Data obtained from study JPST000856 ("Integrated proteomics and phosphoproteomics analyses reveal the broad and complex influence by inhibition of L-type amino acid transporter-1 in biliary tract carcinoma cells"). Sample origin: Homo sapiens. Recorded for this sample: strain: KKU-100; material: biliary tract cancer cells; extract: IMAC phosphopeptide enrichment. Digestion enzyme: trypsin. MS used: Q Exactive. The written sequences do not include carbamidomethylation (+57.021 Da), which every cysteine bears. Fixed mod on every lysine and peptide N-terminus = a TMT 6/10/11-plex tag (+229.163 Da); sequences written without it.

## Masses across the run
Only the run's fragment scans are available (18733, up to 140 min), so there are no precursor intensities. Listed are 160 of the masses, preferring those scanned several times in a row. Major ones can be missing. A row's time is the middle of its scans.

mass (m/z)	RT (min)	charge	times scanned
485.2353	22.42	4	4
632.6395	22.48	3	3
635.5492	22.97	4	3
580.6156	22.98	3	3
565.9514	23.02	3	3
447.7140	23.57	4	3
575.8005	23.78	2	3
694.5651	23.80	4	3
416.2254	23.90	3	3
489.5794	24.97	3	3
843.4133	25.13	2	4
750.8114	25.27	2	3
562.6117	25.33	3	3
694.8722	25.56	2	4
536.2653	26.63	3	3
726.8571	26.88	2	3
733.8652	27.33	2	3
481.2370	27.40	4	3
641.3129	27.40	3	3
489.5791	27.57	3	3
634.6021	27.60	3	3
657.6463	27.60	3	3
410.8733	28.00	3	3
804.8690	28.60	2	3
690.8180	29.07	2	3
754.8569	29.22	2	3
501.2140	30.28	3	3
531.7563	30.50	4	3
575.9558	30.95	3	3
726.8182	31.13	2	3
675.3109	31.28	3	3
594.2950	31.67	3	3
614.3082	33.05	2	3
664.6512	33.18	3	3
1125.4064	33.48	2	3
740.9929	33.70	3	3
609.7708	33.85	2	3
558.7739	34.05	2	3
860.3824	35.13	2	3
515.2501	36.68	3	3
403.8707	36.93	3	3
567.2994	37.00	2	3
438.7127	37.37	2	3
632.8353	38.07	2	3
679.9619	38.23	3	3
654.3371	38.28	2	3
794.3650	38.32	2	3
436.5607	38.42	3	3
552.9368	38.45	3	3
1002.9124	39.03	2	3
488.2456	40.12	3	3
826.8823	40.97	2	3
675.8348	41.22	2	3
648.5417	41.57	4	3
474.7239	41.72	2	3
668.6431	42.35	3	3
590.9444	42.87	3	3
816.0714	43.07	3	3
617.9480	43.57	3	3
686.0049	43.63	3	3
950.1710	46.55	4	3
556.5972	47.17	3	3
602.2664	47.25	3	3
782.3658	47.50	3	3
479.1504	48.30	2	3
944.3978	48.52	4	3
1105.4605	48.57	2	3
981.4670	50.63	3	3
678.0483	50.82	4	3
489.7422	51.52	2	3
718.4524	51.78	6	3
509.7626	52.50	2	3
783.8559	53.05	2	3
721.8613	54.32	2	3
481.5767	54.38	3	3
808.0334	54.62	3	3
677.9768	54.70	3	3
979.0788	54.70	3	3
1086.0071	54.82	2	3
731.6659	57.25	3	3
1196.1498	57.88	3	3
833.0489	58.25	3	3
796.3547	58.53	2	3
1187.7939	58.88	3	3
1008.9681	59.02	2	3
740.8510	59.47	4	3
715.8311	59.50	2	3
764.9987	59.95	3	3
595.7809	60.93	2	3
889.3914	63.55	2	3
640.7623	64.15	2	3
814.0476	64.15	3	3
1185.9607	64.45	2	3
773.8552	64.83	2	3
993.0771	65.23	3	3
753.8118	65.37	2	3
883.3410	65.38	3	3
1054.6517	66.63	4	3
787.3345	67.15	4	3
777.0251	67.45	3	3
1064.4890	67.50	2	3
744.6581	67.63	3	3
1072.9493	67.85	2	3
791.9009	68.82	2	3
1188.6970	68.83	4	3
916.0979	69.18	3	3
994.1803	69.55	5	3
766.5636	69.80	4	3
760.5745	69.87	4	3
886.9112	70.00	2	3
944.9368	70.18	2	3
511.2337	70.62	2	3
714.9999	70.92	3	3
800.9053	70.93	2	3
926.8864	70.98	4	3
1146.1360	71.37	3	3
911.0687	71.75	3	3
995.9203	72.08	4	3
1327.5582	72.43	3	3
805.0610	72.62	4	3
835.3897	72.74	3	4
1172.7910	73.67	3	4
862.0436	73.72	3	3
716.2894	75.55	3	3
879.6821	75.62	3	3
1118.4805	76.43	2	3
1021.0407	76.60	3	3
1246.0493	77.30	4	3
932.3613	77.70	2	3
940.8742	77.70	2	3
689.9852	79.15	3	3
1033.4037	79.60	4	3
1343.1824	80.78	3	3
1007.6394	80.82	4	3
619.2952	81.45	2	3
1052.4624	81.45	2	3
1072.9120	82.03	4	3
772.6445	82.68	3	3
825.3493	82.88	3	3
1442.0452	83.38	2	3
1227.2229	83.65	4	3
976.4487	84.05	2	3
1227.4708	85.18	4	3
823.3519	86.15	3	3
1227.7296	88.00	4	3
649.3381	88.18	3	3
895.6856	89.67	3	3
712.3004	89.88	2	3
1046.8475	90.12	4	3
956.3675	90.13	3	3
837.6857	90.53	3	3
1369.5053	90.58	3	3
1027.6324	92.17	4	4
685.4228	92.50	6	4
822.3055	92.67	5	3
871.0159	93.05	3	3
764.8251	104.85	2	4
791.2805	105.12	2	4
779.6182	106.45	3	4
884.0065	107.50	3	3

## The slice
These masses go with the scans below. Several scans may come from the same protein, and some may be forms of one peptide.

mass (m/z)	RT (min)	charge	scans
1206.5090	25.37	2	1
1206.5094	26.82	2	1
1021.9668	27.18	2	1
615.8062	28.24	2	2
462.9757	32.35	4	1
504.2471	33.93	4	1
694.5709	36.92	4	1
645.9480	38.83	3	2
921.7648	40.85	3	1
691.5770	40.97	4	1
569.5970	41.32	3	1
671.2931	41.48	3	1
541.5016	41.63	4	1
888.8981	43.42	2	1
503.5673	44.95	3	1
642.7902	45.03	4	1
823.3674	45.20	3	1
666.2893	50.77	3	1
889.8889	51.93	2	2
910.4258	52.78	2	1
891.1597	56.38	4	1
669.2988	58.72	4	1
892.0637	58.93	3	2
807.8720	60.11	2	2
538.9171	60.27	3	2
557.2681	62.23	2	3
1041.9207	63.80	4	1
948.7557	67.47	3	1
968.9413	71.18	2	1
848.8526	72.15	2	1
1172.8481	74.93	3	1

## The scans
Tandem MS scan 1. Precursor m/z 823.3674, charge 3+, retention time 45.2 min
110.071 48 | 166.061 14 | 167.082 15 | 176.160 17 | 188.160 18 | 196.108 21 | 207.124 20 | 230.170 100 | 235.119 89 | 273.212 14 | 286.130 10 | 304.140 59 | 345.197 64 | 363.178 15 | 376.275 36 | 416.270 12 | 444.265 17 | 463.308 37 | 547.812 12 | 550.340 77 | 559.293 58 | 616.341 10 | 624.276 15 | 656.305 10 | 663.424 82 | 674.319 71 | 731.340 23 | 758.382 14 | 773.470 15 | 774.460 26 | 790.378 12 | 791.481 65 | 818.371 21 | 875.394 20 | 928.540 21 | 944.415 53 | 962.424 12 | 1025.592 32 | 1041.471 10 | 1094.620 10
Fragment annotation: 376.275 [y1], 463.308 [y2], 550.340 [y3], 663.424 [y4], 791.481 [y5], 928.540 [y6], 1025.592 [y7], 345.197 [b1], 444.265 [b2], 559.293 [b3], 674.319 [b4], 731.340 [b5], 818.371 [b6], 875.394 [b7], 773.470 [y5-H2O], 774.460 [y5-NH3], 1094.620 [y8-H3PO4], 547.812 [y8-H3PO4^2+], 616.341 [y9-H3PO4^2+], 656.305 [b4-H2O], 944.415 [b8-H3PO4], 1041.471 [b9-H3PO4], 416.270 [a2], 790.378 [a6], 207.124 [int(PH-CO)], 235.119 [int(PH)], 363.178 [int(PHQ)], 110.071 [H immonium], 230.170 [whole tag]
Top candidate: DVDDGSGS(+79.97)PHS(+79.97)PHQLSSK 0.99
From: Serine/threonine-protein kinase WNK1 (WNK1, Q9H4A3)

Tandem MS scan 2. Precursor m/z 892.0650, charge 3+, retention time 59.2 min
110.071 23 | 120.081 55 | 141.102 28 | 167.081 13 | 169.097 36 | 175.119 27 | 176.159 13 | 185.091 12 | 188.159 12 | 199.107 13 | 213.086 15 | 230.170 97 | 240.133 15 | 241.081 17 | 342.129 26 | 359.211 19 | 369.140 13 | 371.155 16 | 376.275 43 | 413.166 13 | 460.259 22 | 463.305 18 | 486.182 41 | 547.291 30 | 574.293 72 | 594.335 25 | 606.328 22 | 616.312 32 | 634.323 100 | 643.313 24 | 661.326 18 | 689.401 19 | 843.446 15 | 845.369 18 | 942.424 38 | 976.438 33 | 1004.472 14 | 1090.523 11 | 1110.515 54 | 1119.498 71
Fragment annotation: 175.119 [y1], 574.293 [y5], 359.211 [b1], 460.259 [b2], 547.291 [b3], 634.323 [b4], 1004.472 [b8], 1119.498 [b9], 643.313 [y6-H3PO4], 845.369 [y8-H3PO4], 942.424 [y9-H3PO4], 1110.515 [y11-H3PO4], 616.312 [b4-H2O], 606.328 [a4], 141.102 [int(PA-CO)], 167.081 [int(SP-H2O)], 169.097 [int(PA)], 185.091 [int(SP)], 199.107 [int(TP)], 371.155 [int(PGTD)], 486.182 [int(PGTDD)], 120.081 [F immonium], 230.170 [whole tag]
Top candidate: ETSSPGTDDVFTPAPSDS(+79.97)PSSQR 0.65; else ETSSPGTDDVFTPAPS(+79.97)DSPSSQR 0.35
From: Sodium/hydrogen exchanger 1 (SLC9A1, P19634)

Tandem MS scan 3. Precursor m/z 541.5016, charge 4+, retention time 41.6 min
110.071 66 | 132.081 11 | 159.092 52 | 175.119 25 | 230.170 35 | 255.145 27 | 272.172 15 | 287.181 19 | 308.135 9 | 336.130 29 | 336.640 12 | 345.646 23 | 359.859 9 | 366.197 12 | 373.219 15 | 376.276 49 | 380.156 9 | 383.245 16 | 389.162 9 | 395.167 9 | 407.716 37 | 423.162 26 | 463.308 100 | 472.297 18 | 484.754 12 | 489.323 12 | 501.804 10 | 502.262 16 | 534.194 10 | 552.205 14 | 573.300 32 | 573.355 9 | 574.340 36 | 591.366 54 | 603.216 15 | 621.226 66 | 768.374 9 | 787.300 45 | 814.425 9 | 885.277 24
Fragment annotation: 175.119 [y1], 272.172 [y2], 373.219 [y3], 502.262 [y4], 573.300 [y5], 366.197 [b4^2+], 255.145 [y2-NH3], 814.425 [b5-H3PO4], 407.716 [b5-H3PO4^2+], 484.754 [b7-H3PO4^2+], 110.071 [H immonium], 159.092 [W immonium], 230.170 [whole tag]
Top candidate: TERDT(+79.97)PGHGSGWAETPR 0.95
From: Splicing factor 3B subunit 1 (SF3B1, O75533)

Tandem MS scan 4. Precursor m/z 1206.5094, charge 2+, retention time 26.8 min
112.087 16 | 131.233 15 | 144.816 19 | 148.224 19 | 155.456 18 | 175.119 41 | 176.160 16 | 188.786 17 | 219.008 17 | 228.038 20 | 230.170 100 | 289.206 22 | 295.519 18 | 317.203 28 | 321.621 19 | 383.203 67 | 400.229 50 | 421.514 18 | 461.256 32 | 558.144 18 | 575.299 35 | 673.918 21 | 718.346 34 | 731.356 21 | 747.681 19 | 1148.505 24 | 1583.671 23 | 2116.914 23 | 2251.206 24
Fragment annotation: 175.119 [y1], 400.229 [y4], 718.346 [y8], 1583.671 [y19], 317.203 [b1], 461.256 [b3], 575.299 [b4], 383.203 [y4-NH3], 731.356 [b6-H3PO4], 289.206 [a1], 112.087 [R-NH3 immonium], 230.170 [whole tag]
Top candidate: SSGNSS(+79.97)SSGSGSGSTSAGSSSPGAR 0.25; else SSGNS(+79.97)SSSGSGSGSTSAGSSSPGAR 0.10; else SSGNSSSS(+79.97)GSGSGSTSAGSSSPGAR 0.10; else SSGNSSS(+79.97)SGSGSGSTSAGSSSPGAR 0.10
From: Aspartyl/asparaginyl beta-hydroxylase (ASPH, Q12797), if the peptide is right

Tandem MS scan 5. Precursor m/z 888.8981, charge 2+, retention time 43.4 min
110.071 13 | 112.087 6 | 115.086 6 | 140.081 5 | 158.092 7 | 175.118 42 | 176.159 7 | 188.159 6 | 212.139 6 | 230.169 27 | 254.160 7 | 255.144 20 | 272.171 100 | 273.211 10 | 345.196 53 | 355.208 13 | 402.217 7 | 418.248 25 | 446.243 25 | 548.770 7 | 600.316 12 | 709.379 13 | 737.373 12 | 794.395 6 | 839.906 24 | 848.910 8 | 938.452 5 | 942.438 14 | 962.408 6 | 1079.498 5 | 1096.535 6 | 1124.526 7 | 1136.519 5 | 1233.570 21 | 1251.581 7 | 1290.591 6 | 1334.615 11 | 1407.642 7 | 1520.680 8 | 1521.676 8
Fragment annotation: 175.118 [y1], 272.171 [y2], 345.196 [b1], 446.243 [b2], 600.316 [b4], 737.373 [b5], 794.395 [b6], 938.452 [b8], 1124.526 [b9], 158.092 [y1-NH3], 254.160 [y2-H2O], 255.144 [y2-NH3], 355.208 [y3-H3PO4], 942.438 [y9-H3PO4], 1079.498 [y10-H3PO4], 1136.519 [y11-H3PO4], 1233.570 [y12-H3PO4], 1334.615 [y13-H3PO4], 1407.642 [b12-H3PO4], 418.248 [a2], 709.379 [a5], 1096.535 [a9], 839.906 [p-H3PO4^2+], 110.071 [H immonium], 112.087 [R-NH3 immonium], 230.169 [whole tag]
Top candidate: DTPGHGSGWAET(+79.97)PR 0.99
From: Splicing factor 3B subunit 1 (SF3B1, O75533)

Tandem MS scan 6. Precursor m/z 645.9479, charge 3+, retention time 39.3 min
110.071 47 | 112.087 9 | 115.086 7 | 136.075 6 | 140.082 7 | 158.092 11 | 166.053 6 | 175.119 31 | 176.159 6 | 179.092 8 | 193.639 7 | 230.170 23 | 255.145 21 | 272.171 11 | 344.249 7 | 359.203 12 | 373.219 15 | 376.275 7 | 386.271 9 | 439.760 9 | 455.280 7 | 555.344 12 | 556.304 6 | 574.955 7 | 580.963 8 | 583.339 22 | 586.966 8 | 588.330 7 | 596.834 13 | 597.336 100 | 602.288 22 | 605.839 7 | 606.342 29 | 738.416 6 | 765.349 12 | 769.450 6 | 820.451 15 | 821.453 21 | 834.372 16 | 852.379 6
Fragment annotation: 175.119 [y1], 272.171 [y2], 359.203 [y3], 602.288 [y6], 765.349 [y7], 386.271 [b1], 193.639 [b1^2+], 158.092 [y1-NH3], 255.145 [y2-NH3], 834.372 [y8-H3PO4], 769.450 [b6-H3PO4], 110.071 [H immonium], 112.087 [R-NH3 immonium], 136.075 [Y immonium], 230.170 [whole tag]
Top candidate: RLSGGS(+79.97)HS(+79.97)YGGESPR 0.50; else RLS(+79.97)GGSHS(+79.97)YGGESPR 0.45
From: Rap guanine nucleotide exchange factor 1 (RAPGEF1, Q13905)

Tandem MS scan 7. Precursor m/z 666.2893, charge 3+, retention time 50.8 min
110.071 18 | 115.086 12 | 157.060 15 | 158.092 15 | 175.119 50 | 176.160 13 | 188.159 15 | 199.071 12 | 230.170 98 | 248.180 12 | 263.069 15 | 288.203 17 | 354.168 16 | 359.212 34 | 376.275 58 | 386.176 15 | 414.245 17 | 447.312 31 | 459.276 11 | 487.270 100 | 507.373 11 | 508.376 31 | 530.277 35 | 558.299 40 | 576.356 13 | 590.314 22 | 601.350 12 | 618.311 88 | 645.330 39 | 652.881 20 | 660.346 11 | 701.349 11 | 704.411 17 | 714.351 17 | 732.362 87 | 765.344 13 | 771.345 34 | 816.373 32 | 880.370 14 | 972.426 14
Fragment annotation: 175.119 [y1], 288.203 [y2], 359.212 [b1], 487.270 [b2], 618.311 [b3], 765.344 [b4], 158.092 [y1-NH3], 414.245 [y4-H3PO4], 558.299 [y6-H3PO4], 645.330 [y7-H3PO4], 732.362 [y8-H3PO4], 701.349 [b4-CH4SO], 459.276 [a2], 590.314 [a3], 230.170 [whole tag]
Top candidate: EQMM(+15.99)NSSISSGSGS(+79.97)LR with an M+1 precursor 0.55; else EQMM(+15.99)NSSISSGS(+79.97)GSLR with an M+1 precursor 0.05
From: Disks large homolog 1 (DLG1, Q12959), if the peptide is right

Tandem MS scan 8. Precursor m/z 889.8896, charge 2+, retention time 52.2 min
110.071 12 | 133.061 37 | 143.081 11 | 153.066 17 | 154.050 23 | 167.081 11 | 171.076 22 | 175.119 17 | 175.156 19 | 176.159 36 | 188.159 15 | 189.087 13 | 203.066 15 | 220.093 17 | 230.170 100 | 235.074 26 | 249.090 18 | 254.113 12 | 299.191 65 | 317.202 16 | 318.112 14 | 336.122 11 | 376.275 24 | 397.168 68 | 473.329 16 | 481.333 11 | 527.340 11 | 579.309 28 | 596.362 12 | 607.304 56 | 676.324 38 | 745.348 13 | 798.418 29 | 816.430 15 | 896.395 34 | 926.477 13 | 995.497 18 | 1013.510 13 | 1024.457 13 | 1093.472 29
Fragment annotation: 133.061 [y1], 220.093 [y2], 397.168 [b1], 607.304 [b3], 896.395 [b6], 1024.457 [b7], 203.066 [y2-NH3], 596.362 [b4-H3PO4], 676.324 [b4-H2O], 798.418 [b6-H3PO4], 926.477 [b7-H3PO4], 1013.510 [b8-H3PO4], 1093.472 [b8-H2O], 579.309 [a3], 171.076 [int(TS-H2O)], 189.087 [int(TS)], 235.074 [int(SM(+15.99))], 249.090 [int(M(+15.99)T)], 318.112 [int(SM(+15.99)T-H2O)], 336.122 [int(SM(+15.99)T)], 230.170 [whole tag]
Top candidate: S(+79.97)PISSDQSLSM(+15.99)TSN 0.70; else SPIS(+79.97)SDQSLSM(+15.99)TSN 0.15; else SPISS(+79.97)DQSLSM(+15.99)TSN 0.10
From: Mediator of RNA polymerase II transcription subunit 1 (MED1, Q15648)

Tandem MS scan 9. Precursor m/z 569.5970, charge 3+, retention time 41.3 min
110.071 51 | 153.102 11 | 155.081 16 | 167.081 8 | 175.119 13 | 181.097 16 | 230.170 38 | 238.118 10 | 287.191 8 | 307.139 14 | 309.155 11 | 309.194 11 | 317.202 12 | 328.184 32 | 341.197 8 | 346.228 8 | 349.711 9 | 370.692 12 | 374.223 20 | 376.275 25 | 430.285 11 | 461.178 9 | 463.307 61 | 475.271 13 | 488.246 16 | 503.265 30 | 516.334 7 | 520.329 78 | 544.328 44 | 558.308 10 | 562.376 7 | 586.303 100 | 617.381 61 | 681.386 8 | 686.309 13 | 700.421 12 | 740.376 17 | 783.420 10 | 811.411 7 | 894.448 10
Fragment annotation: 376.275 [y1], 463.307 [y2], 520.329 [y3], 617.381 [y4], 309.194 [y4^2+], 287.191 [b1], 374.223 [b2], 503.265 [b3], 700.421 [y5-H3PO4], 586.303 [b4-H3PO4], 740.376 [b6-H3PO4], 811.411 [b7-H3PO4], 346.228 [a2], 475.271 [a3], 155.081 [int(PG)], 230.170 [whole tag]
Top candidate: GSET(+79.97)PGAT(+79.97)PGSK 0.99
From: Splicing factor 3B subunit 1 (SF3B1, O75533)

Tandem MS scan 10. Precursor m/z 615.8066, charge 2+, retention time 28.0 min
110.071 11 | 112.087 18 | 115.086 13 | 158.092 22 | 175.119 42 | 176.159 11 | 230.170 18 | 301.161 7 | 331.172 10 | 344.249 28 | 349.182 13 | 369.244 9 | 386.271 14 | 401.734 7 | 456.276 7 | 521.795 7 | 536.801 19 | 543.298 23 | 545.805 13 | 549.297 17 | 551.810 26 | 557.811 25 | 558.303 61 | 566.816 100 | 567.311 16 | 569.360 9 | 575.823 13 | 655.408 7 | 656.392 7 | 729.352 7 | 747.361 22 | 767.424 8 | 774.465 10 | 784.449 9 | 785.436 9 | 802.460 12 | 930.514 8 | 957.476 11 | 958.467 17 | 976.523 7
Fragment annotation: 175.119 [y1], 386.271 [b1], 802.460 [b5], 401.734 [b5^2+], 158.092 [y1-NH3], 331.172 [y3-H3PO4], 747.361 [y7-H3PO4], 456.276 [b2-NH3], 569.360 [b3-NH3], 655.408 [b4-H2O], 656.392 [b4-NH3], 784.449 [b5-H2O], 785.436 [b5-NH3], 774.465 [a5], 566.816 [p-H3PO4^2+], 112.087 [R-NH3 immonium], 230.170 [whole tag]
Top candidate: RSISESS(+79.97)R 0.70; else RSISES(+79.97)SR 0.15
From: Pinin (PNN, Q9H307)

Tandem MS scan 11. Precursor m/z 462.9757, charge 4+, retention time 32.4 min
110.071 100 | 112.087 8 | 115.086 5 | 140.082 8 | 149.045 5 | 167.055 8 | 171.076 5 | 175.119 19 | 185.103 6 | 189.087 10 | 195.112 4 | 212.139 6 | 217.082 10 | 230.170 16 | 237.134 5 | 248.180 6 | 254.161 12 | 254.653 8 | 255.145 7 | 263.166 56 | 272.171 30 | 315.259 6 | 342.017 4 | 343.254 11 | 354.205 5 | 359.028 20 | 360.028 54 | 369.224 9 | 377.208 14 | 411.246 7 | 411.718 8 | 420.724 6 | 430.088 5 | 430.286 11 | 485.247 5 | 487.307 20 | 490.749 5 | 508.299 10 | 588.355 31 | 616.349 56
Fragment annotation: 175.119 [y1], 272.171 [y2], 263.166 [y4^2+], 343.254 [b1], 430.286 [b2], 487.307 [b3], 616.349 [b4], 377.208 [b5^2+], 420.724 [b6^2+], 485.247 [b7^2+], 254.161 [y2-H2O], 255.145 [y2-NH3], 411.246 [y3-NH3], 508.299 [y4-NH3], 254.653 [y4-NH3^2+], 411.718 [b6-H2O^2+], 315.259 [a1], 588.355 [a4], 189.087 [int(SE-CO)], 217.082 [int(SE)], 110.071 [H immonium], 112.087 [R-NH3 immonium], 230.170 [whole tag]
Top candidate: LSGEHSESST(+79.97)PRPR 0.75; else LSGEHSES(+79.97)STPRPR 0.10; else LSGEHSESS(+79.97)TPRPR 0.10; else LSGEHS(+79.97)ESSTPRPR 0.05
From: Pogo transposable element with ZNF domain (POGZ, Q7Z3K3)

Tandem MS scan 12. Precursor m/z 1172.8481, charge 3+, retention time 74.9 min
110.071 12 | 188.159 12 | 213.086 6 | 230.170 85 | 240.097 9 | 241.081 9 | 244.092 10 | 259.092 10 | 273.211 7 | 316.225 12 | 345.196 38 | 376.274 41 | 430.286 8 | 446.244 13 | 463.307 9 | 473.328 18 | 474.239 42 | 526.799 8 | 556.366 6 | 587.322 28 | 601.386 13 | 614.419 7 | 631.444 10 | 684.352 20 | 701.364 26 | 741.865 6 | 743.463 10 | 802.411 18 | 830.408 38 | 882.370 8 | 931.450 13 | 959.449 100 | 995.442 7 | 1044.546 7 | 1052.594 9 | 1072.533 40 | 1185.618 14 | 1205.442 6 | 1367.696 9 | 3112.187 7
Fragment annotation: 376.274 [y1], 631.444 [y3], 316.225 [y3^2+], 1052.594 [y6], 526.799 [y6^2+], 1367.696 [y9], 684.352 [y9^2+], 741.865 [y10^2+], 345.196 [b1], 474.239 [b2], 587.322 [b3], 701.364 [b4], 830.408 [b5], 959.449 [b6], 1072.533 [b7], 1185.618 [b8], 614.419 [y3-NH3], 743.463 [y4-NH3], 446.244 [a2], 802.411 [a5], 931.450 [a6], 241.081 [int(EE-H2O)], 244.092 [int(NE)], 259.092 [int(EE)], 230.170 [whole tag]
Top candidate: DELNEELIQEES(+79.97)S(+79.97)EDEGEYEEVRK 0.99
From: Ribosome quality control complex subunit NEMF (NEMF, O60524)

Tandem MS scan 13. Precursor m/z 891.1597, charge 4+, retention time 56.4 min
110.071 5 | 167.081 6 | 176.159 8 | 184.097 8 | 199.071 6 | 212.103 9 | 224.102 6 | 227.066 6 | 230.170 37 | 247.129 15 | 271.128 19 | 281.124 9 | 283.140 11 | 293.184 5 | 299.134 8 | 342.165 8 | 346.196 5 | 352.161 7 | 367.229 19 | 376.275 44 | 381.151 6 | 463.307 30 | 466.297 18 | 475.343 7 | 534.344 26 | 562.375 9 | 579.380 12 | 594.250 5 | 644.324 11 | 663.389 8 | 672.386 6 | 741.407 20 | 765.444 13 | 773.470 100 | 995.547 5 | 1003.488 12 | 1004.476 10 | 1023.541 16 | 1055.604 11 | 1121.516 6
Fragment annotation: 376.275 [y1], 463.307 [y2], 534.344 [y3], 663.389 [y4], 367.229 [b1], 466.297 [b2], 579.380 [b3], 765.444 [b5], 110.071 [H immonium], 230.170 [whole tag]
Top candidate: HVIADQEVM(+15.99)ETNRVES(+79.97)VEPS(+79.97)ENEASK 0.40; else HVIADQEVM(+15.99)ET(+79.97)NRVES(+79.97)VEPSENEASK 0.35; else HVIADQEVM(+15.99)ET(+79.97)NRVESVEPS(+79.97)ENEASK 0.20
From: Pinin (PNN, Q9H307)

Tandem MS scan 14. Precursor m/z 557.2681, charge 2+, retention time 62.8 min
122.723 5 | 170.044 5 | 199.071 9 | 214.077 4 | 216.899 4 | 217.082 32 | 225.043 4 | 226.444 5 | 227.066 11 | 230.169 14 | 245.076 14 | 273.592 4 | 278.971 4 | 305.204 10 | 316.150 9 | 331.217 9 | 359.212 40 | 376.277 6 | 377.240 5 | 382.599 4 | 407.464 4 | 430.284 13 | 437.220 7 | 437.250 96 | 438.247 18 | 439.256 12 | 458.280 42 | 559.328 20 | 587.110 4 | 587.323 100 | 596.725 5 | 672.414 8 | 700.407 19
Fragment annotation: 359.212 [b1], 458.280 [b2], 587.323 [b3], 700.407 [b4], 217.082 [y2-H3PO4], 316.150 [y3-H3PO4], 331.217 [a1], 430.284 [a2], 559.328 [a3], 672.414 [a4], 230.169 [whole tag]
Top candidate: EVELVS(+79.97)E 0.99
From: H/ACA ribonucleoprotein complex subunit DKC1 (DKC1, O60832)

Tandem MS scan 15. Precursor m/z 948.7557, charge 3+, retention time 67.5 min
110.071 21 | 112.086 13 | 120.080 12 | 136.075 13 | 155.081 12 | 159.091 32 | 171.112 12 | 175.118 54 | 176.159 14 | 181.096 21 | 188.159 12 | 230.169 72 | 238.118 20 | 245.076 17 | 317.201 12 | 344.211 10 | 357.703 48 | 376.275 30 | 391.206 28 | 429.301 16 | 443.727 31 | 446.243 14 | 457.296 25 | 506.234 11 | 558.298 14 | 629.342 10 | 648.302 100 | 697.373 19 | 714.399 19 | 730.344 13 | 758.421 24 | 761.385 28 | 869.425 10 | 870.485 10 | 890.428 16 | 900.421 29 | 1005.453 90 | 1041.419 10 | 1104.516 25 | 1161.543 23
Fragment annotation: 175.118 [y1], 317.201 [b1], 446.243 [b2], 648.302 [b4], 761.385 [b5], 890.428 [b6], 1005.453 [b7], 1104.516 [b8], 1161.543 [b9], 714.399 [y7-H3PO4], 357.703 [y7-H3PO4^2+], 443.727 [y9-H3PO4^2+], 155.081 [int(GP)], 245.076 [int(ED)], 112.086 [R-NH3 immonium], 159.091 [W immonium], 230.169 [whole tag]
Top candidate: SESDLEDVGPTAEWNGDGS(+79.97)GSLRR with an M+1 precursor 0.50; else SESDLEDVGPTAEWNGDGSGS(+79.97)LRR with an M+1 precursor 0.35
From: Kinesin light chain 2 (KLC2, Q9H0B6)

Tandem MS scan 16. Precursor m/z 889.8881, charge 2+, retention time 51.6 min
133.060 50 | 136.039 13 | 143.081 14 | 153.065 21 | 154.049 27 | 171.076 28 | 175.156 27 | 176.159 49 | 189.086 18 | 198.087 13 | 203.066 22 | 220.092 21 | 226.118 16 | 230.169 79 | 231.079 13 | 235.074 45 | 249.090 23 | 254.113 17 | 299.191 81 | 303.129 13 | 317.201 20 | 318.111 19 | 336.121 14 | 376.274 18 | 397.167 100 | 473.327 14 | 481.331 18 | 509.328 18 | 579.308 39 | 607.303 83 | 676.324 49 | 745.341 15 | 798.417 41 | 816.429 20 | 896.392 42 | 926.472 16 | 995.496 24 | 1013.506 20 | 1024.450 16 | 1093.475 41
Fragment annotation: 133.060 [y1], 220.092 [y2], 397.167 [b1], 607.303 [b3], 896.392 [b6], 1024.450 [b7], 203.066 [y2-NH3], 303.129 [y3-H2O], 509.328 [b3-H3PO4], 676.324 [b4-H2O], 798.417 [b6-H3PO4], 926.472 [b7-H3PO4], 1013.506 [b8-H3PO4], 1093.475 [b8-H2O], 579.308 [a3], 171.076 [int(TS-H2O)], 189.086 [int(TS)], 231.079 [int(M(+15.99)T-H2O)], 235.074 [int(SM(+15.99))], 249.090 [int(M(+15.99)T)], 318.111 [int(SM(+15.99)T-H2O)], 336.121 [int(SM(+15.99)T)], 230.169 [whole tag]
Top candidate: S(+79.97)PISSDQSLSM(+15.99)TSN 0.85
From: Mediator of RNA polymerase II transcription subunit 1 (MED1, Q15648)

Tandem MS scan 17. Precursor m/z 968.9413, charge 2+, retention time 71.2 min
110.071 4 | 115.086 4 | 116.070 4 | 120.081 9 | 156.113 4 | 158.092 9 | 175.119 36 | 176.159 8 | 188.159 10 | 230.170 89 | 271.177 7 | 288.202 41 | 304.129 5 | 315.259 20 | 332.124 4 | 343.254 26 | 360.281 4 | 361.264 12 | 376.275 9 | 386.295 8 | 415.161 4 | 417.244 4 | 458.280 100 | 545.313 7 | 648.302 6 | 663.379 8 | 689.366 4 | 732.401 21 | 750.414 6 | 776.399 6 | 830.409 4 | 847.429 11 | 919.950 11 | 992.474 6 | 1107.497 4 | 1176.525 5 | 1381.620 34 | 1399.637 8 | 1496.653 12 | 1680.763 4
Fragment annotation: 175.119 [y1], 288.202 [y2], 417.244 [y3], 663.379 [y5], 750.414 [y6], 343.254 [b1], 458.280 [b2], 158.092 [y1-NH3], 271.177 [y2-NH3], 732.401 [y6-H2O], 847.429 [y7-H2O], 1381.620 [y13-H3PO4], 1496.653 [y14-H3PO4], 1176.525 [b10-H3PO4], 315.259 [a1], 919.950 [p-H3PO4^2+], 120.081 [F immonium], 230.170 [whole tag]
Top candidate: LN(+0.98)S(+79.97)SGSSEDSFVEIR 0.90
From: Optineurin (OPTN, Q96CV9)

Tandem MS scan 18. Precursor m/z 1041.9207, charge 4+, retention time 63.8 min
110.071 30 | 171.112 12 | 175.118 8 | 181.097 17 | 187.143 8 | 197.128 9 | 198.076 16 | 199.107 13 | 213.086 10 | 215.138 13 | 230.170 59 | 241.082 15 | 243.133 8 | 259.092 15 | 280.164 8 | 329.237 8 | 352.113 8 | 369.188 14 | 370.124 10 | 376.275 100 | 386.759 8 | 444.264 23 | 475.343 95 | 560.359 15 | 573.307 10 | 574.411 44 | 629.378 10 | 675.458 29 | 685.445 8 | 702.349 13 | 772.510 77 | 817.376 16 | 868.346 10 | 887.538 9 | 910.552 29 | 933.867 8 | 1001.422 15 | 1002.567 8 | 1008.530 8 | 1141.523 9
Fragment annotation: 376.275 [y1], 475.343 [y2], 574.411 [y3], 675.458 [y4], 772.510 [y5], 386.759 [y5^2+], 887.538 [y6], 1002.567 [y7], 329.237 [b1], 444.264 [b2], 573.307 [b3], 702.349 [b4], 817.376 [b5], 1001.422 [b7-H3PO4], 868.346 [b13-H3PO4^2+], 171.112 [int(PT-CO)], 181.097 [int(PT-H2O)], 199.107 [int(PT)], 213.086 [int(DP)], 215.138 [int(EL-CO)], 241.082 [int(EE-H2O)], 243.133 [int(EL)], 259.092 [int(EE)], 110.071 [H immonium], 230.170 [whole tag]
Top candidate: VDEEDS(+79.97)DEESHHDEM(+15.99)S(+79.97)EQEEELEDDPTVVK 0.70; else VDEEDSDEES(+79.97)HHDEM(+15.99)S(+79.97)EQEEELEDDPTVVK 0.10; else VDEEDS(+79.97)DEES(+79.97)HHDEM(+15.99)SEQEEELEDDPTVVK 0.10
From: Mitochondrial transcription rescue factor 1 (MTRES1, Q9P0P8)

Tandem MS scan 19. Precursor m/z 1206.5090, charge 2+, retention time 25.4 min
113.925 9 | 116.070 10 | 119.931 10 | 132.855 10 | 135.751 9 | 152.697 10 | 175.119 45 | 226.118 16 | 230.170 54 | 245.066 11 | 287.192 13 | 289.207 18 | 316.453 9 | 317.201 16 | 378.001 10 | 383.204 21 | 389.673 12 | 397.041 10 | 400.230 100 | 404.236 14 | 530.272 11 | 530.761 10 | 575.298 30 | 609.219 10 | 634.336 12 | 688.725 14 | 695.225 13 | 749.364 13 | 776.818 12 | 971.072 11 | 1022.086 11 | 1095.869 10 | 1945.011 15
Fragment annotation: 175.119 [y1], 400.230 [y4], 317.201 [b1], 404.236 [b2], 575.298 [b4], 749.364 [b6], 383.204 [y4-NH3], 289.207 [a1], 226.118 [int(PGA)], 230.170 [whole tag]
Top candidate: SSGNSSSSGSGSGSTSAGSSS(+79.97)PGAR 0.30; else SSGNSSS(+79.97)SGSGSGSTSAGSSSPGAR 0.10; else SSGNSSSS(+79.97)GSGSGSTSAGSSSPGAR 0.10; else SSGNSSSSGS(+79.97)GSGSTSAGSSSPGAR 0.05
From: Aspartyl/asparaginyl beta-hydroxylase (ASPH, Q12797), if the peptide is right

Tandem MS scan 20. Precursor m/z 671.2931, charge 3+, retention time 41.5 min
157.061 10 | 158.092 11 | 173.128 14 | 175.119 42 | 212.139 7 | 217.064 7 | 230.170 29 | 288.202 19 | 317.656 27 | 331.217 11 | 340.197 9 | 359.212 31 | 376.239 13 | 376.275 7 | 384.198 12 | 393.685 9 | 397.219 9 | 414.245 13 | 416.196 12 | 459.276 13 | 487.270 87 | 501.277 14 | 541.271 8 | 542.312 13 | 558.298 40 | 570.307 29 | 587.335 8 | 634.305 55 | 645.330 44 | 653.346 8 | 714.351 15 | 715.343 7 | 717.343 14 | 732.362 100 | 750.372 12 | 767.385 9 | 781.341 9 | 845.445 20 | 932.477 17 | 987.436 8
Fragment annotation: 175.119 [y1], 288.202 [y2], 359.212 [b1], 487.270 [b2], 634.305 [b3], 781.341 [b4], 158.092 [y1-NH3], 414.245 [y4-H3PO4], 501.277 [y5-H3PO4], 558.298 [y6-H3PO4], 645.330 [y7-H3PO4], 732.362 [y8-H3PO4], 845.445 [y9-H3PO4], 932.477 [y10-H3PO4], 570.307 [b3-CH4SO], 717.343 [b4-CH4SO], 331.217 [a1], 459.276 [a2], 230.170 [whole tag]
Top candidate: EQM(+15.99)M(+15.99)NSSISSGSGS(+79.97)LR 0.95; else EQM(+15.99)M(+15.99)NSSISSGS(+79.97)GSLR 0.05
From: Disks large homolog 1 (DLG1, Q12959)

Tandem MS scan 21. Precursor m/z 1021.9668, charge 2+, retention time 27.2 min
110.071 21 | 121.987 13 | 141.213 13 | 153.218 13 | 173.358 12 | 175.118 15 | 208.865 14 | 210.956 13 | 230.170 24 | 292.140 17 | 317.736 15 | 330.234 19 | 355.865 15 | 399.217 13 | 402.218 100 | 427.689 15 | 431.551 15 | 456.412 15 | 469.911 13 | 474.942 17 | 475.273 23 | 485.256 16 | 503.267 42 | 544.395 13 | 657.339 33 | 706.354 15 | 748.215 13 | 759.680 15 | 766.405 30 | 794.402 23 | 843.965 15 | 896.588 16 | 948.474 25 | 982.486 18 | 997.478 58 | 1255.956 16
Fragment annotation: 175.118 [y1], 706.354 [y8], 997.478 [y11], 402.218 [b2], 503.267 [b3], 657.339 [b5], 794.402 [b6], 485.256 [b3-H2O], 948.474 [b8-H3PO4], 475.273 [a3], 766.405 [a6], 292.140 [int(PGH)], 110.071 [H immonium], 230.170 [whole tag]
Top candidate: GDTPGHAT(+79.97)PGHGGATSSAR 0.90
From: Splicing factor 3B subunit 1 (SF3B1, O75533)

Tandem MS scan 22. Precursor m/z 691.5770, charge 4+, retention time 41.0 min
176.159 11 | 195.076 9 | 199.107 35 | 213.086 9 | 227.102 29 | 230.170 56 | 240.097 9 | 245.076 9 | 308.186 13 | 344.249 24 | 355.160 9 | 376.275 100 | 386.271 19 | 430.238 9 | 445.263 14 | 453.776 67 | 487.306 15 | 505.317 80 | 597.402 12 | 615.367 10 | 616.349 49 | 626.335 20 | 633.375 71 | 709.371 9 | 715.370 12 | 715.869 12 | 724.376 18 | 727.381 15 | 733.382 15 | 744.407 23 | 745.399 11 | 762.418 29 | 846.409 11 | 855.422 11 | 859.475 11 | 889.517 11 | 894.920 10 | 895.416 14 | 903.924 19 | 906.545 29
Fragment annotation: 376.275 [y1], 505.317 [y2], 633.375 [y3], 762.418 [y4], 859.475 [y5], 430.238 [y5^2+], 386.271 [b1], 487.306 [y2-H2O], 615.367 [y3-H2O], 616.349 [y3-NH3], 308.186 [y3-H2O^2+], 744.407 [y4-H2O], 906.545 [b6-H3PO4], 453.776 [b6-H3PO4^2+], 724.376 [b11-H3PO4^2+], 846.409 [b13-H3PO4^2+], 903.924 [b14-H3PO4^2+], 199.107 [int(PE-CO)], 213.086 [int(DP)], 227.102 [int(PE)], 245.076 [int(ED)], 355.160 [int(PEQ)], 230.170 [whole tag]
Top candidate: RPRPST(+79.97)PAEEDEDDPEQEK 0.80; else RPRPS(+79.97)TPAEEDEDDPEQEK 0.20
From: Histone-lysine N-methyltransferase SETD1A (SETD1A, O15047)

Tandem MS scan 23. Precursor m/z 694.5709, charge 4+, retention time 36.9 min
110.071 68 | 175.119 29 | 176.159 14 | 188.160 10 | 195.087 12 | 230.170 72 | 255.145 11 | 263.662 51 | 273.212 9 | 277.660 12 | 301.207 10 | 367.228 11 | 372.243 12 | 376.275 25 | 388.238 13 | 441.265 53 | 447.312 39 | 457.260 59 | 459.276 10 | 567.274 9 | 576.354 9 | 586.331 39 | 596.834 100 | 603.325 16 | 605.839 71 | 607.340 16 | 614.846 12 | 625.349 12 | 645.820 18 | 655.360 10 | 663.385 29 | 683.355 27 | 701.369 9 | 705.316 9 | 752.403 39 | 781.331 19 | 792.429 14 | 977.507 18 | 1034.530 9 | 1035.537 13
Fragment annotation: 376.275 [y1], 447.312 [y2], 576.354 [y3], 663.385 [y4], 792.429 [y5], 977.507 [y7], 388.238 [b2], 781.331 [b5], 457.260 [b3-H3PO4], 683.355 [b5-H3PO4], 110.071 [H immonium], 230.170 [whole tag]
Top candidate: SAS(+79.97)PEVSEGHENQHGQESEAK 0.90
From: Ribonuclease H1 (RNASEH1, O60930)

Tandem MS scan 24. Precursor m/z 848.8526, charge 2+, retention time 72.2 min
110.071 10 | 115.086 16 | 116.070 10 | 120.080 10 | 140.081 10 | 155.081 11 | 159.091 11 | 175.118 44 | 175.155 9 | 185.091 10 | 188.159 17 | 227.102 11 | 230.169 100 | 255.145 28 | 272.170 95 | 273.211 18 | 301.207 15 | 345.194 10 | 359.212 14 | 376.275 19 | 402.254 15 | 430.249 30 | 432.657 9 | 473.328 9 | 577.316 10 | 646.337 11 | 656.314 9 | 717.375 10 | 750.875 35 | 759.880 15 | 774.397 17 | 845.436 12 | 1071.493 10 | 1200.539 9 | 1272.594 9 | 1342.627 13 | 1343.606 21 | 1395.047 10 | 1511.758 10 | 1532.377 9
Fragment annotation: 175.118 [y1], 272.170 [y2], 301.207 [b1], 430.249 [b2], 577.316 [b3], 255.145 [y2-NH3], 656.314 [y5-H3PO4], 646.337 [b4-H3PO4], 717.375 [b5-H3PO4], 774.397 [b6-H3PO4], 845.436 [b7-H3PO4], 273.211 [a1], 402.254 [a2], 227.102 [int(EP)], 120.080 [F immonium], 159.091 [W immonium], 230.169 [whole tag]
Top candidate: AEFS(+79.97)AGAWS(+79.97)EPR 0.99
From: ADP-ribosylation factor-like protein 6-interacting protein 6 (ARL6IP6, Q8N6S5)

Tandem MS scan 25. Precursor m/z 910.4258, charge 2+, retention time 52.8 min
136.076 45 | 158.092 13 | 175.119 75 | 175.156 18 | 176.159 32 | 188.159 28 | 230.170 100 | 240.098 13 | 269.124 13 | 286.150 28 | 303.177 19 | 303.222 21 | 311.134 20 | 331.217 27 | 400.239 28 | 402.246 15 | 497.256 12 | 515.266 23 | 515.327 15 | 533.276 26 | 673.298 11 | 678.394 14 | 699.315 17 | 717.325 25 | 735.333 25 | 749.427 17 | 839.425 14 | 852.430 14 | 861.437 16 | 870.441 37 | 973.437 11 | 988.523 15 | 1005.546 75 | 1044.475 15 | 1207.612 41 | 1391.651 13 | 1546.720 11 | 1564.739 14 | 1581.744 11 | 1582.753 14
Fragment annotation: 175.119 [y1], 303.177 [y2], 402.246 [y3], 515.327 [y4], 678.394 [y5], 749.427 [y6], 1005.546 [y8], 1207.612 [y10], 331.217 [b1], 158.092 [y1-NH3], 286.150 [y2-NH3], 988.523 [y8-NH3], 1391.651 [y12-H3PO4], 400.239 [b2-H3PO4], 515.266 [b3-H3PO4], 717.325 [b5-H3PO4], 973.437 [b7-H3PO4], 1044.475 [b8-H3PO4], 303.222 [a1], 861.437 [p-H3PO4^2+], 136.076 [Y immonium], 230.170 [whole tag]
Top candidate: TS(+79.97)DSDQQAYLVQR 0.75; else TSDS(+79.97)DQQAYLVQR 0.20
From: Optineurin (OPTN, Q96CV9)

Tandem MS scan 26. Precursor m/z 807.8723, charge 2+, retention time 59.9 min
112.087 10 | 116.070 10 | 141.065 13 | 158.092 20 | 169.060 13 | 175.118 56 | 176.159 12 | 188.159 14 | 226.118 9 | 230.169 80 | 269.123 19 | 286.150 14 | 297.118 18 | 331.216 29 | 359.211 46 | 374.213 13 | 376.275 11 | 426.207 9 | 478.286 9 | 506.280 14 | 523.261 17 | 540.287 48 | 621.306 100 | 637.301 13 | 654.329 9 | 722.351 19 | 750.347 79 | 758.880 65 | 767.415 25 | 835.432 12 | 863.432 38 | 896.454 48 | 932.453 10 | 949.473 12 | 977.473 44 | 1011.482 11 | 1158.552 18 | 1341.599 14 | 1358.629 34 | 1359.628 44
Fragment annotation: 175.118 [y1], 374.213 [y3], 359.211 [b1], 506.280 [b2], 621.306 [b3], 750.347 [b4], 863.432 [b5], 977.473 [b6], 158.092 [y1-NH3], 286.150 [y2-NH3], 540.287 [y5-H3PO4], 654.329 [y6-H3PO4], 767.415 [y7-H3PO4], 896.454 [y8-H3PO4], 1011.482 [y9-H3PO4], 1158.552 [y10-H3PO4], 331.216 [a1], 478.286 [a2], 722.351 [a4], 835.432 [a5], 949.473 [a6], 758.880 [p-H3PO4^2+], 112.087 [R-NH3 immonium], 230.169 [whole tag]
Top candidate: EFDELNPS(+79.97)AQR 0.99
From: Sarcoplasmic/endoplasmic reticulum calcium ATPase 2 (ATP2A2, P16615)

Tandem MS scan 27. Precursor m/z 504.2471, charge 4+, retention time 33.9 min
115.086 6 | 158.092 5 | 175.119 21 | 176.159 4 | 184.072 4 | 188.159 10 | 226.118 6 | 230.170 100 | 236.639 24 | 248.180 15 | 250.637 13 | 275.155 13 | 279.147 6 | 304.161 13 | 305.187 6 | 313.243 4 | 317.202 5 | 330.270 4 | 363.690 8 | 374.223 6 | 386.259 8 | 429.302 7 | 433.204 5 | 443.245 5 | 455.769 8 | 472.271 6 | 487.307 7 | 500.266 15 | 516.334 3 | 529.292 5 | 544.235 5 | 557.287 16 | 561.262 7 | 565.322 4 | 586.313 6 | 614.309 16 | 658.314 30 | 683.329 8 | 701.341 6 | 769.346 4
Fragment annotation: 175.119 [y1], 304.161 [y2], 433.204 [y3], 561.262 [y4], 658.314 [y5], 317.202 [b1], 374.223 [b2], 614.309 [b9^2+], 158.092 [y1-NH3], 544.235 [y4-NH3], 769.346 [y6-H2O], 443.245 [b3-H3PO4], 500.266 [b4-H3PO4], 557.287 [b5-H3PO4], 701.341 [b7-H3PO4], 565.322 [b9-H3PO4^2+], 516.334 [int(SAK)], 230.170 [whole tag]
Top candidate: SGS(+79.97)GGGSAKEPQEER 0.98
From: Serine/threonine-protein kinase WNK1 (WNK1, Q9H4A3)

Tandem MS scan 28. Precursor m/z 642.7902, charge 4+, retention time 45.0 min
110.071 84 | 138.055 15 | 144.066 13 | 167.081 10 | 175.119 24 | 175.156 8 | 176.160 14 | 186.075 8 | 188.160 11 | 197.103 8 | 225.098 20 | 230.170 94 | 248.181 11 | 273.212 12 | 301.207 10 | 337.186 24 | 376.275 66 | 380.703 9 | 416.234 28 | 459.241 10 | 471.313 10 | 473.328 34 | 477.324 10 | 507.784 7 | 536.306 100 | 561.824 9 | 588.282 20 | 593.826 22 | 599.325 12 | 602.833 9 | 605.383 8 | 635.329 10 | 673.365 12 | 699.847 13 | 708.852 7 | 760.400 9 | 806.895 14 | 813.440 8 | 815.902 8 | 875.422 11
Fragment annotation: 376.275 [y1], 536.306 [y2], 673.365 [y3], 337.186 [y3^2+], 760.400 [y4], 380.703 [y4^2+], 875.422 [y5], 301.207 [b1], 416.234 [b2], 588.282 [b4], 507.784 [b6-H3PO4^2+], 273.212 [a1], 197.103 [int(SH-CO)], 225.098 [int(SH)], 110.071 [H immonium], 230.170 [whole tag]
Top candidate: ADGDS(+79.97)KGS(+79.97)EEVDSHCK 0.98
From: Ribosomal biogenesis protein LAS1L (LAS1L, Q9Y4W2)

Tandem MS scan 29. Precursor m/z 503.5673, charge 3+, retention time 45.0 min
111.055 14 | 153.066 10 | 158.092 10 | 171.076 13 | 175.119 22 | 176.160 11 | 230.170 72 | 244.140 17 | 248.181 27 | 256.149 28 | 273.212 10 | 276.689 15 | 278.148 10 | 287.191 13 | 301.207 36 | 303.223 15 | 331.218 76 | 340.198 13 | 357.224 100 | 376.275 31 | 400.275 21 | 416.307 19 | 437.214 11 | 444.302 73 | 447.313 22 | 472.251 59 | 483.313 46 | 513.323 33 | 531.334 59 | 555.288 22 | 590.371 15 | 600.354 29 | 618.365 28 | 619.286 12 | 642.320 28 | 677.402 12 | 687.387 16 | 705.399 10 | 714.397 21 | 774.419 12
Fragment annotation: 175.119 [y1], 331.218 [b1], 444.302 [b2], 531.334 [b3], 618.365 [b4], 705.399 [b5], 158.092 [y1-NH3], 244.140 [y2-H3PO4], 357.224 [y3-H3PO4], 472.251 [y4-H3PO4], 619.286 [y5-H3PO4], 513.323 [b3-H2O], 600.354 [b4-H2O], 687.387 [b5-H2O], 774.419 [b6-H2O], 303.223 [a1], 416.307 [a2], 590.371 [a4], 677.402 [a5], 230.170 [whole tag]
Top candidate: TLSSSSM(+15.99)DLS(+79.97)R 0.99
From: Kinesin light chain 2 (KLC2, Q9H0B6)

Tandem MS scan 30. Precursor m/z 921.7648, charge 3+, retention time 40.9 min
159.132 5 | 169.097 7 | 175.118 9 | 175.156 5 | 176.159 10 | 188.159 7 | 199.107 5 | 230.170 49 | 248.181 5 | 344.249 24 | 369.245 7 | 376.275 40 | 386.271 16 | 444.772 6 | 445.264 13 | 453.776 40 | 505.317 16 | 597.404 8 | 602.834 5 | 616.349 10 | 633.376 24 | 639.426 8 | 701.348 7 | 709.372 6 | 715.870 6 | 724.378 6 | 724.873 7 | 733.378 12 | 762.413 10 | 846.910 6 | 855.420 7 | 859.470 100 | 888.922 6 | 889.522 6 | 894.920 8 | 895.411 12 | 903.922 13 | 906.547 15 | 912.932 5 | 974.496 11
Fragment annotation: 376.275 [y1], 505.317 [y2], 633.376 [y3], 762.413 [y4], 859.470 [y5], 974.496 [y6], 386.271 [b1], 639.426 [b3], 616.349 [y3-NH3], 906.547 [b6-H3PO4], 453.776 [b6-H3PO4^2+], 724.378 [b11-H3PO4^2+], 903.922 [b14-H3PO4^2+], 169.097 [int(PA)], 230.170 [whole tag], 724.873 [b11-H3PO4^2+ iso1]
Top candidate: RPRPST(+79.97)PAEEDEDDPEQEK 0.95; else RPRPS(+79.97)TPAEEDEDDPEQEK 0.05
From: Histone-lysine N-methyltransferase SETD1A (SETD1A, O15047)

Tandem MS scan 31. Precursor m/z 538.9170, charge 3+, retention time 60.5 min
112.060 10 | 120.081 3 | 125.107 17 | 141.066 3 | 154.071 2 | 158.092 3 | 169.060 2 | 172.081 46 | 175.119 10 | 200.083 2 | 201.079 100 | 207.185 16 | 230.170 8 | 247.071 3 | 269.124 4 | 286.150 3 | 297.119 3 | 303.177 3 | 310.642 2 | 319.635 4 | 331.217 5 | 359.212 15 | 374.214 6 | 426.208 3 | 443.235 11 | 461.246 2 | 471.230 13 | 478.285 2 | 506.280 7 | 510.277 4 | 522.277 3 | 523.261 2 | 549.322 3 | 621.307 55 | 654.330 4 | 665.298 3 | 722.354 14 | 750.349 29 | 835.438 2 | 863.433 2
The same neutral mass as scan 26, in a different charge state. Recurring here: scan 26's b1, b2, b3, b4, b5, y1 and y3.
Fragment annotation: 175.119 [y1], 303.177 [y2], 374.214 [y3], 319.635 [y5^2+], 359.212 [b1], 506.280 [b2], 621.307 [b3], 750.349 [b4], 863.433 [b5], 158.092 [y1-NH3], 286.150 [y2-NH3], 443.235 [y4-H3PO4], 654.330 [y6-H3PO4], 331.217 [a1], 478.285 [a2], 722.354 [a4], 835.438 [a5], 120.081 [F immonium], 230.170 [whole tag]
Top candidate: EFDELNPS(+79.97)AQR 0.99
From: Sarcoplasmic/endoplasmic reticulum calcium ATPase 2 (ATP2A2, P16615)

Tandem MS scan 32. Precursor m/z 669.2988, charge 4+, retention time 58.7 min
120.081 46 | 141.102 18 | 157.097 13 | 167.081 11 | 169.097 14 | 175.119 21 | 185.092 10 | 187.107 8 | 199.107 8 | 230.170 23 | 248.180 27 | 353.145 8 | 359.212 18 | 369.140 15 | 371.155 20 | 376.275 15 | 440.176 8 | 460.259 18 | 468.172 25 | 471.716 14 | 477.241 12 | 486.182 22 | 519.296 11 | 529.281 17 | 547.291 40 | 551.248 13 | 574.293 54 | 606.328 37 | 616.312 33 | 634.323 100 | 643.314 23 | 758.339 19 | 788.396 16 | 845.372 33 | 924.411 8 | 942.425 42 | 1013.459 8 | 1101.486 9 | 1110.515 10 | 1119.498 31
Fragment annotation: 175.119 [y1], 477.241 [y4], 574.293 [y5], 359.212 [b1], 460.259 [b2], 547.291 [b3], 634.323 [b4], 788.396 [b6], 1119.498 [b9], 643.314 [y6-H3PO4], 758.339 [y7-H3PO4], 845.372 [y8-H3PO4], 942.425 [y9-H3PO4], 471.716 [y9-H3PO4^2+], 1013.459 [y10-H3PO4], 1110.515 [y11-H3PO4], 529.281 [b3-H2O], 616.312 [b4-H2O], 1101.486 [b9-H2O], 519.296 [a3], 606.328 [a4], 141.102 [int(PA-CO)], 157.097 [int(SP-CO)], 167.081 [int(SP-H2O)], 169.097 [int(PA)], 185.092 [int(SP)], 199.107 [int(TP)], 371.155 [int(PGTD)], 486.182 [int(PGTDD)], 120.081 [F immonium], 230.170 [whole tag]
Top candidate: ETSSPGTDDVFTPAPSDS(+79.97)PSSQR 0.99
From: Sodium/hydrogen exchanger 1 (SLC9A1, P19634)

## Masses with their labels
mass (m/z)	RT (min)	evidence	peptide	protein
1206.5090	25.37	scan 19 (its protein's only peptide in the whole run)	SSGNSSSSGSGSGSTSAGSSS(+79.97)PGAR (only a guess)	ASPH, if the peptide is right (rests on one peptide)
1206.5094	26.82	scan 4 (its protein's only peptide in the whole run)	SSGNSS(+79.97)SSGSGSGSTSAGSSSPGAR (only a guess)	ASPH, if the peptide is right (rests on one peptide)
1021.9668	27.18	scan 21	GDTPGHAT(+79.97)PGHGGATSSAR	SF3B1
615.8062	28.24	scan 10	RSISESS(+79.97)R (site uncertain)	PNN
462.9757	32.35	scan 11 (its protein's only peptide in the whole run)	LSGEHSESST(+79.97)PRPR (site uncertain)	POGZ (rests on one peptide)
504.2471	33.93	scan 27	SGS(+79.97)GGGSAKEPQEER	WNK1
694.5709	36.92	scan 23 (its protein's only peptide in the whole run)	SAS(+79.97)PEVSEGHENQHGQESEAK	RNASEH1 (rests on one peptide)
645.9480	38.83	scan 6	RLSGGS(+79.97)HS(+79.97)YGGESPR (site uncertain)	RAPGEF1
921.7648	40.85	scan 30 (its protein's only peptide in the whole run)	RPRPST(+79.97)PAEEDEDDPEQEK (site uncertain)	SETD1A (rests on one peptide)
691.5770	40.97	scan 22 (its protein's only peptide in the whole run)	RPRPST(+79.97)PAEEDEDDPEQEK (site uncertain)	SETD1A (rests on one peptide)
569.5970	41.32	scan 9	GSET(+79.97)PGAT(+79.97)PGSK	SF3B1
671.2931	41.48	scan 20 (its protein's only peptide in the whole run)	EQM(+15.99)M(+15.99)NSSISSGSGS(+79.97)LR (site uncertain)	DLG1 (rests on one peptide)
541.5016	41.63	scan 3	TERDT(+79.97)PGHGSGWAETPR	SF3B1
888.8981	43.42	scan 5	DTPGHGSGWAET(+79.97)PR	SF3B1
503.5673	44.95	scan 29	TLSSSSM(+15.99)DLS(+79.97)R	KLC2
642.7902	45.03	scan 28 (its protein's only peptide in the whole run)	ADGDS(+79.97)KGS(+79.97)EEVDSHCK	LAS1L (rests on one peptide)
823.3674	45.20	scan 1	DVDDGSGS(+79.97)PHS(+79.97)PHQLSSK	WNK1
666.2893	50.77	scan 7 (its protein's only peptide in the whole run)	EQMM(+15.99)NSSISSGSGS(+79.97)LR with an M+1 precursor (uncertain)	DLG1, if the peptide is right (rests on one peptide)
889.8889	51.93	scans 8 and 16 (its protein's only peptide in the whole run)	S(+79.97)PISSDQSLSM(+15.99)TSN	MED1 (rests on one peptide)
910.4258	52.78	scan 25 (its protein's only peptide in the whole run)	TS(+79.97)DSDQQAYLVQR (site uncertain)	OPTN (rests on one peptide)
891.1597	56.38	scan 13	HVIADQEVM(+15.99)ETNRVES(+79.97)VEPS(+79.97)ENEASK (site uncertain)	PNN
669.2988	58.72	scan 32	ETSSPGTDDVFTPAPSDS(+79.97)PSSQR	SLC9A1
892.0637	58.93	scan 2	ETSSPGTDDVFTPAPSDS(+79.97)PSSQR (site uncertain)	SLC9A1
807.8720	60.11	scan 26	EFDELNPS(+79.97)AQR	ATP2A2
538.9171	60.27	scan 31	EFDELNPS(+79.97)AQR	ATP2A2
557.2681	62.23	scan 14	EVELVS(+79.97)E	DKC1
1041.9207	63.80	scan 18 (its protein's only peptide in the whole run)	VDEEDS(+79.97)DEESHHDEM(+15.99)S(+79.97)EQEEELEDDPTVVK (site uncertain)	MTRES1 (rests on one peptide)
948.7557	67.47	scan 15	SESDLEDVGPTAEWNGDGS(+79.97)GSLRR with an M+1 precursor (site uncertain)	KLC2
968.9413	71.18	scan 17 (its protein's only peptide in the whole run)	LN(+0.98)S(+79.97)SGSSEDSFVEIR	OPTN (rests on one peptide)
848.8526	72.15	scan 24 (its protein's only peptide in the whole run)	AEFS(+79.97)AGAWS(+79.97)EPR	ARL6IP6 (rests on one peptide)
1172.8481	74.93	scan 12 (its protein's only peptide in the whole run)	DELNEELIQEES(+79.97)S(+79.97)EDEGEYEEVRK	NEMF (rests on one peptide)

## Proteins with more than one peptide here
- Scans 1 and 27: 2 peptides of Serine/threonine-protein kinase WNK1 (WNK1, Q9H4A3). These scans cover residues 183-197 and 2022-2039 of its 2382 residues.
- Scans 3, 5, 9 and 21: 4 peptides of Splicing factor 3B subunit 1 (SF3B1, O75533). These scans cover residues 241-252, 271-289 and 299-315 of its 1304 residues.
- Scans 10 and 13: 2 peptides of Pinin (PNN, Q9H307). These scans cover residues 398-423 and 689-696 of its 717 residues.
- Scans 15 and 29: 2 peptides of Kinesin light chain 2 (KLC2, Q9H0B6). These scans cover residues 519-542 and 606-616 of its 622 residues.
- Scans 17 and 25: 2 peptides of Optineurin (OPTN, Q96CV9). These scans cover residues 168-182 and 525-537 of its 577 residues.